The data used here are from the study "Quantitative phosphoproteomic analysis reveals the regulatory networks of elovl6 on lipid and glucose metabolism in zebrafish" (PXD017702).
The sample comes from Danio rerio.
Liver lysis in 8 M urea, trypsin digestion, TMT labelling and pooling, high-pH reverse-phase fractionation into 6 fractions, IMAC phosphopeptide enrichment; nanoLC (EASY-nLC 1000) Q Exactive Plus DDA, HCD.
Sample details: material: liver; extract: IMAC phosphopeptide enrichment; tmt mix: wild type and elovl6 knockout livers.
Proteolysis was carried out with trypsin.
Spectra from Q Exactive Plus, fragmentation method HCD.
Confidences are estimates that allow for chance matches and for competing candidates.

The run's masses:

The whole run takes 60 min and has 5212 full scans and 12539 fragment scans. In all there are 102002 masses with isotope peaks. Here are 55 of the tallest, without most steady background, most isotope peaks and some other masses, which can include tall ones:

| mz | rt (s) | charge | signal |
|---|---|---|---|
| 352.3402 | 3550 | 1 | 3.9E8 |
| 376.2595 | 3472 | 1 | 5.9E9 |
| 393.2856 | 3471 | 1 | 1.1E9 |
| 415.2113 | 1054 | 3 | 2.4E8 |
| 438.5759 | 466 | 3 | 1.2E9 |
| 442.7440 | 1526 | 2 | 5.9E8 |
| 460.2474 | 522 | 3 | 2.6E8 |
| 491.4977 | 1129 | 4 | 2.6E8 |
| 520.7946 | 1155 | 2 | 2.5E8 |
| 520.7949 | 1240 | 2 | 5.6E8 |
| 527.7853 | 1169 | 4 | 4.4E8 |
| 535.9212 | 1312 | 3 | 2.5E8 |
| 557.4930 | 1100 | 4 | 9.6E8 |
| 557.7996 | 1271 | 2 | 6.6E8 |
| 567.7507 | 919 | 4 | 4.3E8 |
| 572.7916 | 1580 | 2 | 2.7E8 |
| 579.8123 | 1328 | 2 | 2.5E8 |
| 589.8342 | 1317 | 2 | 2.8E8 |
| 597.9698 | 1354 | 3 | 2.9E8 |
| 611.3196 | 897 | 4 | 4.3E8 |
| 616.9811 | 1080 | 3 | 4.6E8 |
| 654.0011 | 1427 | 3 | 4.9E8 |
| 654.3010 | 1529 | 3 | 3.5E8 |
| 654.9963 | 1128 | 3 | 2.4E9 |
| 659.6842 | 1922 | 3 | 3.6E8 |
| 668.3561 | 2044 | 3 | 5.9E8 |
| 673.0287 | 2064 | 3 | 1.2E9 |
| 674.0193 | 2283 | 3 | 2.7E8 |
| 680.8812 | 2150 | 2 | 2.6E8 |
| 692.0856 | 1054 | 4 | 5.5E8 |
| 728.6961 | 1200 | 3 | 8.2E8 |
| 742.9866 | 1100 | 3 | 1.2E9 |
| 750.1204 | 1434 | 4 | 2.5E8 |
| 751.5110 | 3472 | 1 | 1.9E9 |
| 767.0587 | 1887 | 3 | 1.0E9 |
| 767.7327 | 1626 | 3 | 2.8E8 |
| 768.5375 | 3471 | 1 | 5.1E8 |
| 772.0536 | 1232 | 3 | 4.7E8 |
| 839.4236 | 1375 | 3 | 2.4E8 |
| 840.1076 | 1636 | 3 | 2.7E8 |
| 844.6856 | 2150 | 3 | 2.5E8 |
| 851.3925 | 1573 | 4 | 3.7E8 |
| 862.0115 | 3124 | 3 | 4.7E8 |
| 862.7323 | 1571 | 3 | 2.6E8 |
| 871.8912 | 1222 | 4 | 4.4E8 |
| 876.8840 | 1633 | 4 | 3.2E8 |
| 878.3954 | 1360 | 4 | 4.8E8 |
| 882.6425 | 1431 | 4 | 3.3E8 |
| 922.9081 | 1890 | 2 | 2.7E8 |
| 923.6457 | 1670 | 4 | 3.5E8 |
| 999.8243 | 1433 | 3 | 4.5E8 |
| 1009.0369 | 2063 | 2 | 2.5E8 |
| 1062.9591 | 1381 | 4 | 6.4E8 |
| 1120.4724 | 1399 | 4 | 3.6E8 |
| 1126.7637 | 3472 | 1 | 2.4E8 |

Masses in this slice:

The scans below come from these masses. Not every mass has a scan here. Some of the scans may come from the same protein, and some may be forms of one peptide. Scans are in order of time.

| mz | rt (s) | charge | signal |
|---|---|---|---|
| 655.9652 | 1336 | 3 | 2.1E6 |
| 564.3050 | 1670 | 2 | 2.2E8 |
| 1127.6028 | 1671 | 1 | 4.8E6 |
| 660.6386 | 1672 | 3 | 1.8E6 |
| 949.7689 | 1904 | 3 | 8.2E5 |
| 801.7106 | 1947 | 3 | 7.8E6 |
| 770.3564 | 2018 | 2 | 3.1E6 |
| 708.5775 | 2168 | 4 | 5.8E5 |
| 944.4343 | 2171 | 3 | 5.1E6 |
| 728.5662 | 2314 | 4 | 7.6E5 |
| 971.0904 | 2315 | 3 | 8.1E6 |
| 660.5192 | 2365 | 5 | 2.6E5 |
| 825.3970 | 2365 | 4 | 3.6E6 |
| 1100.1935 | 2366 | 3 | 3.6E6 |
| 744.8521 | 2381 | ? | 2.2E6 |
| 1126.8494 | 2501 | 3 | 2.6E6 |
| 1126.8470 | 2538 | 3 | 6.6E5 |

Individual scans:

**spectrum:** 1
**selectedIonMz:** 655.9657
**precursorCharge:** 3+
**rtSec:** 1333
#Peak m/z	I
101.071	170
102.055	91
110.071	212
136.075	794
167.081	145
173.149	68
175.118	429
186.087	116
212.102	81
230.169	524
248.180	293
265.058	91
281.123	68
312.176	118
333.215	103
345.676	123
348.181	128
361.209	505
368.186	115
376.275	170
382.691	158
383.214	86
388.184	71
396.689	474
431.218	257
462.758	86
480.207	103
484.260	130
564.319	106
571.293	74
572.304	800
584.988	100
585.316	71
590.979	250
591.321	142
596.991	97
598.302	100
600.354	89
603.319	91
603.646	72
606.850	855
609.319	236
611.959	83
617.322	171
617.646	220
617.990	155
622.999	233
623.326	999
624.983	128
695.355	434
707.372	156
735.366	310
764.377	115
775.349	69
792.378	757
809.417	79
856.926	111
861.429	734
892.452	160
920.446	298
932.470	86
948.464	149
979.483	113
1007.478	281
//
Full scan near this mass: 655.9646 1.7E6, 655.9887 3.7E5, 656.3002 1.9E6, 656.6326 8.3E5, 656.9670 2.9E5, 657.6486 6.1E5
What it could be:
1. [+229.1629]-MPNYGQSPS[+79.9663]PNTAHR | 0.99
What each peak is: y1 (175.118), y2 (312.176), y3 (383.214), y4 (484.260), y5 (598.302), y6 (695.355), y6++ (348.181), y8++ (480.207), b1 (361.209), b3 (572.304), b4 (735.366), b6 (920.446), b7 (1007.478), y7-H3PO4 (764.377), y7-H3PO4++ (382.691), y8-H3PO4 (861.429), y8-H3PO4++ (431.218), y9-H3PO4 (948.464), a1 (333.215), a4 (707.372), a6 (892.452), a7 (979.483), int. GQ (186.087), int. PN (212.102), int. PS[+79.9663] (265.058), Q immonium (101.071), H immonium (110.071), Y immonium (136.075), whole tag (230.169)

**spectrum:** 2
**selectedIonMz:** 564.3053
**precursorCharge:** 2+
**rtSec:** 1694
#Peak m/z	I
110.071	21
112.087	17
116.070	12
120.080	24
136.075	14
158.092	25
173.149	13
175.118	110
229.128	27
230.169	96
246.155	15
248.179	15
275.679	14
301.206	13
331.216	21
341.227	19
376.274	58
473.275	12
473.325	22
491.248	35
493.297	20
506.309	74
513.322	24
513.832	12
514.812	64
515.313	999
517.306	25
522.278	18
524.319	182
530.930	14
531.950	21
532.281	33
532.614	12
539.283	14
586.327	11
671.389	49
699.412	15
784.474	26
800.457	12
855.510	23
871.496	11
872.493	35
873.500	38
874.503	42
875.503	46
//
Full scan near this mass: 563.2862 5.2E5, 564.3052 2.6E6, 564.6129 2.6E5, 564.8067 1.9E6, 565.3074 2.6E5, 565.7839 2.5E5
What it could be:
1. [+229.1629]-TLS[+79.9663]GTLAR | 0.95
What each peak is: y1 (175.118), y2 (246.155), y5 (517.306), b1 (331.216), y1-NH3 (158.092), y2-NH3 (229.128), y3-H2O (341.227), y6-H3PO4 (586.327), y7-H3PO4 (699.412), b3-H3PO4 (513.322), b5-H3PO4 (671.389), b6-H3PO4 (784.474), b7-H3PO4 (855.510), prec-H3PO4++ (515.313), R-NH3 immonium (112.087), whole tag (230.169)

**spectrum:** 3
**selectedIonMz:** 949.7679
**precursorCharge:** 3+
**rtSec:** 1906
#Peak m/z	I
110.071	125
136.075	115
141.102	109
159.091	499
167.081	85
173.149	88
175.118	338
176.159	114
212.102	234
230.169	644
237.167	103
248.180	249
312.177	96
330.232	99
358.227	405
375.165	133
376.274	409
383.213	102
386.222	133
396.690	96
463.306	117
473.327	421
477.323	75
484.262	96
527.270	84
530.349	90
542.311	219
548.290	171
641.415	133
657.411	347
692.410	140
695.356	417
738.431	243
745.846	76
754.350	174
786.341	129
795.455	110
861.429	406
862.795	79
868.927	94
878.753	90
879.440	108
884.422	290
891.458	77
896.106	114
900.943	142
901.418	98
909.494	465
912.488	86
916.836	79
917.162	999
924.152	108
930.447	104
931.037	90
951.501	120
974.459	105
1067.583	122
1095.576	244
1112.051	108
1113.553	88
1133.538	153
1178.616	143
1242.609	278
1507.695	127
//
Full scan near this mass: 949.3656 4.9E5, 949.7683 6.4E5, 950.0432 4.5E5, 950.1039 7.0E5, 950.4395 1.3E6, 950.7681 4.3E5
Against scan 1, the neutral mass is about 881.41 Da heavier. The peaks in common include that scan's y1, y2, y3, y4 and y6. Moved by the same mass: that scan's b1 to 1242.609 (b9 here).
What it could be:
1. [+229.1629]-QPSPVGNWM[+15.9949]PNYGQSPS[+79.9663]PNTAHR | 0.65
2. [+229.1629]-QPSPVGNWM[+15.9949]PNYGQS[+79.9663]PSPNTAHR | 0.35
The fragments leave the site open.
What each peak is for the leading candidate: y1 (175.118), y2 (312.177), y3 (383.213), y4 (484.262), y6 (695.356), b1 (358.227), b3 (542.311), b5 (738.431), b6 (795.455), b7 (909.494), b8 (1095.576), b9 (1242.609), y8-H3PO4 (861.429), y11-H3PO4 (1133.538), y14-H3PO4 (1507.695), y14-H3PO4++ (754.350), b9-CH4SO (1178.616), a1 (330.232), a8 (1067.583), int. PNY (375.165), H immonium (110.071), Y immonium (136.075), W immonium (159.091), whole tag (230.169)

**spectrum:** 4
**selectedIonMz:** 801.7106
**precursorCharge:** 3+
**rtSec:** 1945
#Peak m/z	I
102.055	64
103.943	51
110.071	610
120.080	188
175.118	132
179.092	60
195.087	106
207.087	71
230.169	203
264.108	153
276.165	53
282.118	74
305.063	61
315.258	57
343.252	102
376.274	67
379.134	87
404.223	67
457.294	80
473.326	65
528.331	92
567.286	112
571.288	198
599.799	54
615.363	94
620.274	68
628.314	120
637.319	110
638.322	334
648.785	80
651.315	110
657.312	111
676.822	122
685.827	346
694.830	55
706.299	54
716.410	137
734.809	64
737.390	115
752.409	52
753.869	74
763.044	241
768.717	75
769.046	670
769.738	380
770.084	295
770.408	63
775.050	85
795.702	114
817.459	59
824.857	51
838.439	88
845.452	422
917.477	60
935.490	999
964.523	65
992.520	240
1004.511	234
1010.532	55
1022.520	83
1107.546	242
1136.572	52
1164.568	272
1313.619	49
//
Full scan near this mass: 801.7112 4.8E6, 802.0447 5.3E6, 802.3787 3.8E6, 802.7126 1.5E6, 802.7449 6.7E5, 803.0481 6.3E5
What it could be:
1. [+229.1629]-LNASTEFN[+0.9840]GHS[+79.9663]PTVAYQTR | 0.90
What each peak is: y1 (175.118), y2 (276.165), y3 (404.223), y4 (567.286), y5 (638.322), y6 (737.390), y7 (838.439), y8 (935.490), y10++ (620.274), y11++ (648.785), y12++ (706.299), b1 (343.252), b2 (457.294), b3 (528.331), b4 (615.363), b5 (716.410), b6 (845.452), b7 (992.520), b8 (1107.546), b9 (1164.568), b10++ (651.315), b11++ (734.809), y8-H2O (917.477), y9-H3PO4 (1004.511), y10-H3PO4++ (571.288), y11-H3PO4++ (599.799), y12-H3PO4 (1313.619), y12-H3PO4++ (657.312), b11-H3PO4++ (685.827), b13-H2O++ (824.857), a1 (315.258), a6 (817.459), a7 (964.523), a9 (1136.572), prec-H3PO4+++ (769.046), prec-H2O+++ (795.702), int. GH (195.087), int. HS[+79.9663] (305.063), E immonium (102.055), H immonium (110.071), F immonium (120.080), whole tag (230.169)

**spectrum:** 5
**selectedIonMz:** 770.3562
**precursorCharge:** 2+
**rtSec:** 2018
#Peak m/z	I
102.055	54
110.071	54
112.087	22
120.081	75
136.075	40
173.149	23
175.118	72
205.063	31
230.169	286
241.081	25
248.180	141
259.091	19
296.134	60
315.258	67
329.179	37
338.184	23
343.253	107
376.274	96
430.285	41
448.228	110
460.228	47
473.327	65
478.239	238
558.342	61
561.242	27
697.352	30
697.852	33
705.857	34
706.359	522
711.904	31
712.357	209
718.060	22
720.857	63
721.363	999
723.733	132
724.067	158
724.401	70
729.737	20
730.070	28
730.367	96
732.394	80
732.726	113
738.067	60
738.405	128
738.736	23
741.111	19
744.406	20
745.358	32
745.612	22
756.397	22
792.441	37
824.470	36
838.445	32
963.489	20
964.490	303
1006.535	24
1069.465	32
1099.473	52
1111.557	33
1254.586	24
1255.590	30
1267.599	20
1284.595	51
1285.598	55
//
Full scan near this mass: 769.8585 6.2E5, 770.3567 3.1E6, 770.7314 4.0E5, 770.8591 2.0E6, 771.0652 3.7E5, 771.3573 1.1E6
What it could be:
1. [+229.1629]-LSQYAGDFSS[+79.9663]R | 0.50
2. [+229.1629]-LSQYAGDFS[+79.9663]SR | 0.50
The fragments leave the site open.
What each peak is for the leading candidate: y1 (175.118), b1 (343.253), b2 (430.285), b3 (558.342), b5 (792.441), b7 (964.490), b8 (1111.557), y4-H3PO4 (478.239), y10-H3PO4 (1099.473), b10-H3PO4 (1267.599), a1 (315.258), prec-H3PO4++ (721.363), R-NH3 immonium (112.087), F immonium (120.081), Y immonium (136.075), whole tag (230.169)

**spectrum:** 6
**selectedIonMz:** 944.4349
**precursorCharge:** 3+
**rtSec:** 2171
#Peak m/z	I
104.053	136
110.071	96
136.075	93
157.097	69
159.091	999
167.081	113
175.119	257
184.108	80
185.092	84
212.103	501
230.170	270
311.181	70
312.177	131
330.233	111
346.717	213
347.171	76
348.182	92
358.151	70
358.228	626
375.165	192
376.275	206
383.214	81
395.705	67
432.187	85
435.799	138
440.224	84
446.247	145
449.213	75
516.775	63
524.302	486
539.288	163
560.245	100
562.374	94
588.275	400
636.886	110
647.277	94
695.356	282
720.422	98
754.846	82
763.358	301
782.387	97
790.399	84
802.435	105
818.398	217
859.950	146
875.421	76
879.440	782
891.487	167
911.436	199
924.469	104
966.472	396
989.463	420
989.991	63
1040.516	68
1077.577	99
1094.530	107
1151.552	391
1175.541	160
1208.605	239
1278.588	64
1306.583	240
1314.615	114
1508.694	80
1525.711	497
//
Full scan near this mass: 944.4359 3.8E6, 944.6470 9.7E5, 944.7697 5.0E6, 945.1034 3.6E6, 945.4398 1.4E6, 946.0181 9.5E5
Against scan 1, the neutral mass is about 865.41 Da heavier. The peaks in common include scan 1's y1, y2, y3, y6 and y6++.
What it could be:
1. [+229.1629]-QPS[+79.9663]PVGNWMPNYGQSPSPNTAHR | 0.99
What each peak is: y1 (175.119), y2 (312.177), y3 (383.214), y6 (695.356), y6++ (348.182), y7 (782.387), y8 (879.440), y8++ (440.224), y9 (966.472), y10 (1094.530), y11 (1151.552), y12 (1314.615), y14 (1525.711), y14++ (763.358), b1 (358.228), b5 (818.398), b6 (875.421), b7 (989.463), b8 (1175.541), b9 (1306.583), y14-NH3 (1508.694), y14-NH3++ (754.846), b3-H3PO4 (524.302), b5-H3PO4 (720.422), b7-H3PO4 (891.487), b9-H3PO4 (1208.605), a1 (330.233), a5 (790.399), a9 (1278.588), int. VG (157.097), int. SP-H2O (167.081), int. PN-CO (184.108), int. SP (185.092), int. PN (212.103), int. GNW (358.151), int. PNY (375.165), int. PNYG (432.187), int. PNYGQ (560.245), int. PNYGQS (647.277), M immonium (104.053), H immonium (110.071), Y immonium (136.075), W immonium (159.091), whole tag (230.170)

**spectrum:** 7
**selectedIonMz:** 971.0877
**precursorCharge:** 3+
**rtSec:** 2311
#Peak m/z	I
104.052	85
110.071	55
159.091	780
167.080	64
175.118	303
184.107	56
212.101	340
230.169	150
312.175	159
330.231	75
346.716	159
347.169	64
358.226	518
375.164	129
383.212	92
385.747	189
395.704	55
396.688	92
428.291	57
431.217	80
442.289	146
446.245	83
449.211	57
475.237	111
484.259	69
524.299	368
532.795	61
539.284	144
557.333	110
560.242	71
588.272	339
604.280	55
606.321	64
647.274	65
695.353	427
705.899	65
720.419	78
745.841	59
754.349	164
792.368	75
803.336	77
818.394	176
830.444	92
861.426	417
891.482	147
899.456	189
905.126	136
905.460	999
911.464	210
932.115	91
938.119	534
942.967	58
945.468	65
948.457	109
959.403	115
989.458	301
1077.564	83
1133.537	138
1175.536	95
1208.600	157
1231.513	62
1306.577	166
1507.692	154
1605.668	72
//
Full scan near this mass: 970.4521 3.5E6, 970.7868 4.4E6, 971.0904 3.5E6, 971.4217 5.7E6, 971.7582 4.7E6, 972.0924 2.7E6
Relative to scan 6, the neutral mass is about 79.96 Da heavier. Recurring here: scan 6's b5, b7, b8, b9, y1, y2, y3 and y6. Moved by the same mass, divided by the ion's charge: that scan's y8 to 959.403, y11 to 1231.513, y14 to 1605.668, y14++ to 803.336.
What it could be:
1. [+229.1629]-QPS[+79.9663]PVGNWMPNYGQSPS[+79.9663]PNTAHR | 0.99
What each peak is: y1 (175.118), y2 (312.175), y3 (383.212), y4 (484.259), y6 (695.353), y8 (959.403), y11 (1231.513), y14 (1605.668), y14++ (803.336), b1 (358.226), b5 (818.394), b7 (989.458), b8 (1175.536), b9 (1306.577), y8-H3PO4 (861.426), y8-H3PO4++ (431.217), y9-H3PO4 (948.457), y11-H3PO4 (1133.537), y14-H3PO4 (1507.692), y14-H3PO4++ (754.349), b3-H3PO4 (524.299), b5-H3PO4 (720.419), b7-H3PO4 (891.482), b8-H3PO4 (1077.564), b9-H3PO4 (1208.600), a1 (330.231), int. PN-CO (184.107), int. PN (212.101), int. PNY (375.164), int. PNYGQ (560.242), int. PNYGQS (647.274), M immonium (104.052), H immonium (110.071), W immonium (159.091), whole tag (230.169)

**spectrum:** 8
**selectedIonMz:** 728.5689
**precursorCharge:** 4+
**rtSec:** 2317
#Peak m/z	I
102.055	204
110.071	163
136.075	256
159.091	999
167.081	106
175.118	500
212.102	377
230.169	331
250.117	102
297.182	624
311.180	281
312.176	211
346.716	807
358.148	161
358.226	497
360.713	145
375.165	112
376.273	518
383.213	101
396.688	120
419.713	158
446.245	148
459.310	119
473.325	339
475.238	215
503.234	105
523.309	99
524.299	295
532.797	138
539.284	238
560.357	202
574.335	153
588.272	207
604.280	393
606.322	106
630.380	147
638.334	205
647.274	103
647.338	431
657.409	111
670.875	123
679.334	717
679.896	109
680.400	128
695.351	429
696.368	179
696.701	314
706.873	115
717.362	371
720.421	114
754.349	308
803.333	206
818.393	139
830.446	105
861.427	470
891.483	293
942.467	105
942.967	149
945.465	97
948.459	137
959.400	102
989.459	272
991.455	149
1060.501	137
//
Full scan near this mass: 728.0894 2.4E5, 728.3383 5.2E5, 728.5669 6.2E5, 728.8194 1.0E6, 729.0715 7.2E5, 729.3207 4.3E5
Same neutral mass as scan 7, at another charge and at about the same time. Recurring here: scan 7's b5, b7, y1, y2, y3, y6, y8 and y14++.
What it could be:
1. [+229.1629]-QPS[+79.9663]PVGNWMPNYGQSPS[+79.9663]PNTAHR | 0.98
What each peak is: y1 (175.118), y2 (312.176), y3 (383.213), y6 (695.351), y8 (959.400), y14++ (803.333), b1 (358.226), b5 (818.393), b7 (989.459), y8-H3PO4 (861.427), y9-H3PO4 (948.459), y14-H3PO4++ (754.349), b3-H3PO4 (524.299), b5-H3PO4 (720.421), b7-H3PO4 (891.483), int. GNW (358.148), int. PNY (375.165), int. PNYGQS (647.274), H immonium (110.071), Y immonium (136.075), W immonium (159.091), whole tag (230.169)

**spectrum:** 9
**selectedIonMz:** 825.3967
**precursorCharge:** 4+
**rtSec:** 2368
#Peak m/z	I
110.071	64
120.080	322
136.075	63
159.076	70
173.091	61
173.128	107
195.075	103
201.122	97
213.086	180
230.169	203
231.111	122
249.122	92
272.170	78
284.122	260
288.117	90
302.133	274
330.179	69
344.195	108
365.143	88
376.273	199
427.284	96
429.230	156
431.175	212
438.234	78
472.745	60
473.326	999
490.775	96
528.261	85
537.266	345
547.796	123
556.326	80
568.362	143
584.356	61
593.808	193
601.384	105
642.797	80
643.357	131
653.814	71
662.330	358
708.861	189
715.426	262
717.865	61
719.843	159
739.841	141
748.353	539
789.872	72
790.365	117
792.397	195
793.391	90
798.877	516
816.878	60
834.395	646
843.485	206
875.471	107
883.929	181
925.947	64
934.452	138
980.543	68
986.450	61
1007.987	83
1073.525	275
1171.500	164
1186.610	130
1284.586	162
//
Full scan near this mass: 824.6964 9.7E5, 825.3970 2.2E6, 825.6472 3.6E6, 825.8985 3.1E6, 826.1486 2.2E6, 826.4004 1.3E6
What it could be:
1. [+42.0106]-TSAESK[+229.1629]S[+79.9663]ELFTVATGDGGDNHQNQPK[+229.1629] | 0.85
2. [+42.0106]-TSAES[+79.9663]K[+229.1629]SELFTVATGDGGDNHQNQPK[+229.1629] | 0.15
The fragments leave the site open.
What each peak is for the leading candidate: y1 (376.273), y2 (473.326), y3 (601.384), y4 (715.426), y5 (843.485), y6 (980.543), y6++ (490.775), y7++ (547.796), y10++ (662.330), y11++ (719.843), y12++ (748.353), y13++ (798.877), y14++ (834.395), y15++ (883.929), y16++ (934.452), y17++ (1007.987), b3 (302.133), b4 (431.175), b6++ (438.234), b8 (1171.500), b9 (1284.586), b9++ (642.797), y3-NH3 (584.356), y10-NH3++ (653.814), y12-NH3++ (739.841), y13-H2O++ (789.872), y13-NH3++ (790.365), y16-NH3++ (925.947), b2-H2O (213.086), b3-H2O (284.122), b6-H2O++ (429.230), b7-H3PO4++ (472.745), b8-H3PO4 (1073.525), b8-H3PO4++ (537.266), b9-H3PO4 (1186.610), b9-H3PO4++ (593.808), b11-H3PO4++ (717.865), int. SA (159.076), int. AT (173.091), int. TV-CO (173.128), int. TV (201.122), int. FT-H2O (231.111), int. FT (249.122), int. SAE (288.117), H immonium (110.071), F immonium (120.080), whole tag (230.169)

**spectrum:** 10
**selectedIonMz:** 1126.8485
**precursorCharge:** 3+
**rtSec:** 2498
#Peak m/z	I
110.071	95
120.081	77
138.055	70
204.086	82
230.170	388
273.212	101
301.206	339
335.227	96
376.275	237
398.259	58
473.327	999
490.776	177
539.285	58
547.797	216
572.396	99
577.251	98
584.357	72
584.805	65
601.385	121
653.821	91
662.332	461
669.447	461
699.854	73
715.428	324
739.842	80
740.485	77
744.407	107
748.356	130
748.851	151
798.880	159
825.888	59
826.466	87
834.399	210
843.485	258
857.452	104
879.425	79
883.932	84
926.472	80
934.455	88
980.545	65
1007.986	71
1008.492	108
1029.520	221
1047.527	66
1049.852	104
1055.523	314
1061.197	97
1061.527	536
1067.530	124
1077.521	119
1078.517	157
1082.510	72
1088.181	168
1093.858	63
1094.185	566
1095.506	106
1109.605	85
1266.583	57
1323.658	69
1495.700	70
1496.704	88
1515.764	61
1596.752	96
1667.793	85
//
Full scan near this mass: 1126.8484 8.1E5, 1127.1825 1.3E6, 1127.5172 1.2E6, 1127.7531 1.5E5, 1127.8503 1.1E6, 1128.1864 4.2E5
What it could be:
1. [+42.0106]-TS[+79.9663]AESK[+229.1629]S[+79.9663]ELFTVATGDGGDNHQNQPK[+229.1629] | 0.35
2. [+42.0106]-T[+79.9663]SAESK[+229.1629]S[+79.9663]ELFTVATGDGGDNHQNQPK[+229.1629] | 0.30
3. [+42.0106]-TSAES[+79.9663]K[+229.1629]S[+79.9663]ELFTVATGDGGDNHQNQPK[+229.1629] | 0.20
The fragments leave the site open.
What each peak is for the leading candidate: y1 (376.275), y2 (473.327), y3 (601.385), y4 (715.428), y5 (843.485), y6 (980.545), y6++ (490.776), y7++ (547.797), y10 (1323.658), y10++ (662.332), y12 (1495.700), y12++ (748.356), y13 (1596.752), y13++ (798.880), y14 (1667.793), y14++ (834.399), y15++ (883.932), y16++ (934.455), y17++ (1007.986), y3-NH3 (584.357), y5-NH3 (826.466), y7-NH3++ (539.285), y10-NH3++ (653.821), y12-NH3++ (739.842), y14-NH3++ (825.888), y18-H2O++ (1055.523), b6-H3PO4 (857.452), b8-H3PO4++ (577.251), b9-H3PO4 (1266.583), prec-H3PO4+++ (1094.185), H immonium (110.071), F immonium (120.081), whole tag (230.170), y12++ isotope (748.851), y17++ isotope (1008.492), y12 isotope (1496.704)

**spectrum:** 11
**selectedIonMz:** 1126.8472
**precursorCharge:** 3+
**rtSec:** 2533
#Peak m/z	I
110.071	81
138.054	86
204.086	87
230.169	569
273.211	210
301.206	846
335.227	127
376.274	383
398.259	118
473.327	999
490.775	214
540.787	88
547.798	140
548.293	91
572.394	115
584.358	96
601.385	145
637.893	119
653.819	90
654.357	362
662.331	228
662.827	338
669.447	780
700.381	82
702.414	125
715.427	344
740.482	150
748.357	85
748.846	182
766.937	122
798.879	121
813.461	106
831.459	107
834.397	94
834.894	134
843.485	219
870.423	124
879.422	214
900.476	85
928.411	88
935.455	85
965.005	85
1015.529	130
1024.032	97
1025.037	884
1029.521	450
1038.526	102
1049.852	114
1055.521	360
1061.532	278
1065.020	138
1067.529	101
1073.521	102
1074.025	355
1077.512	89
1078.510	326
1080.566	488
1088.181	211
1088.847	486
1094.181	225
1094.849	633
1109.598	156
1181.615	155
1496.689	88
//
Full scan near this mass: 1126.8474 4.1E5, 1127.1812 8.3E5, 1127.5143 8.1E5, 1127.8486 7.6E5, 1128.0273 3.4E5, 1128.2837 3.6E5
What it could be:
1. [+42.0106]-TS[+79.9663]AESK[+229.1629]SELFT[+79.9663]VATGDGGDNHQNQPK[+229.1629] | 0.15
2. [+42.0106]-T[+79.9663]SAESK[+229.1629]SELFT[+79.9663]VATGDGGDNHQNQPK[+229.1629] | 0.10
3. [+42.0106]-TS[+79.9663]AES[+79.9663]K[+229.1629]SELFTVATGDGGDNHQNQPK[+229.1629] | 0.10
4. [+42.0106]-T[+79.9663]S[+79.9663]AESK[+229.1629]SELFTVATGDGGDNHQNQPK[+229.1629] | 0.10
The fragments leave the site open.
What each peak is for the leading candidate: y1 (376.274), y2 (473.327), y3 (601.385), y4 (715.427), y5 (843.485), y6++ (490.775), y7++ (547.798), y10++ (662.331), y12++ (748.357), y13++ (798.879), y14++ (834.397), y3-NH3 (584.358), y10-NH3++ (653.819), y18-H3PO4++ (1055.521), b8-H3PO4 (1073.521), prec-H3PO4+++ (1094.181), H immonium (110.071), whole tag (230.169), y14++ isotope (834.894)

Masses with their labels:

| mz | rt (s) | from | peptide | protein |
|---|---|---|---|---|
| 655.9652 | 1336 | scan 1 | [+229.1629]-MPNYGQSPS[+79.9663]PNTAHR | pkp3b |
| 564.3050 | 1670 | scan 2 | [+229.1629]-TLS[+79.9663]GTLAR | pkp3b |
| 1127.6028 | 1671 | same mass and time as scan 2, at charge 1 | [+229.1629]-TLS[+79.9663]GTLAR | pkp3b |
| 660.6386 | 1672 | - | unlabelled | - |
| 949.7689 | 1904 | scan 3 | [+229.1629]-QPSPVGNWM[+15.9949]PNYGQSPS[+79.9663]PNTAHR (site uncertain) | pkp3b |
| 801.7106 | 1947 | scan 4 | [+229.1629]-LNASTEFN[+0.9840]GHS[+79.9663]PTVAYQTR | pkp3b |
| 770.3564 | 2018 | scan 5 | [+229.1629]-LSQYAGDFSS[+79.9663]R (site uncertain) | pkp3b |
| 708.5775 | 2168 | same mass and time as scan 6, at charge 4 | [+229.1629]-QPS[+79.9663]PVGNWMPNYGQSPSPNTAHR | pkp3b |
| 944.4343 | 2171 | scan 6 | [+229.1629]-QPS[+79.9663]PVGNWMPNYGQSPSPNTAHR | pkp3b |
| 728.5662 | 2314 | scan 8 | [+229.1629]-QPS[+79.9663]PVGNWMPNYGQSPS[+79.9663]PNTAHR | pkp3b |
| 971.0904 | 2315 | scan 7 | [+229.1629]-QPS[+79.9663]PVGNWMPNYGQSPS[+79.9663]PNTAHR | pkp3b |
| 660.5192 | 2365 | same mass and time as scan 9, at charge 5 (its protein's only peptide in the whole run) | [+42.0106]-TSAESK[+229.1629]S[+79.9663]ELFTVATGDGGDNHQNQPK[+229.1629] (site uncertain) | aqp8a.1 (rests on one peptide) |
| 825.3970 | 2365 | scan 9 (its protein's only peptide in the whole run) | [+42.0106]-TSAESK[+229.1629]S[+79.9663]ELFTVATGDGGDNHQNQPK[+229.1629] (site uncertain) | aqp8a.1 (rests on one peptide) |
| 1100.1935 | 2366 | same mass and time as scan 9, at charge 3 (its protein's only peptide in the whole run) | [+42.0106]-TSAESK[+229.1629]S[+79.9663]ELFTVATGDGGDNHQNQPK[+229.1629] (site uncertain) | aqp8a.1 (rests on one peptide) |
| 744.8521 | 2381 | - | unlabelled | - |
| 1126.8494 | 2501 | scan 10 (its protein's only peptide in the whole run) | [+42.0106]-TS[+79.9663]AESK[+229.1629]S[+79.9663]ELFTVATGDGGDNHQNQPK[+229.1629] (site uncertain) | aqp8a.1 (rests on one peptide) |
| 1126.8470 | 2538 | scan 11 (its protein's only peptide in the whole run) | [+42.0106]-TS[+79.9663]AESK[+229.1629]SELFT[+79.9663]VATGDGGDNHQNQPK[+229.1629] (only a guess) | aqp8a.1, if the peptide is right (rests on one peptide) |

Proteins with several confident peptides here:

- Scans 1, 2, 3, 4, 5, 6, 7 and 8: 5 peptides of Plakophilin 3b (pkp3b, F1QWE6). These scans cover residues 61-79, 101-111, 177-199 and 202-209 of its 791 residues.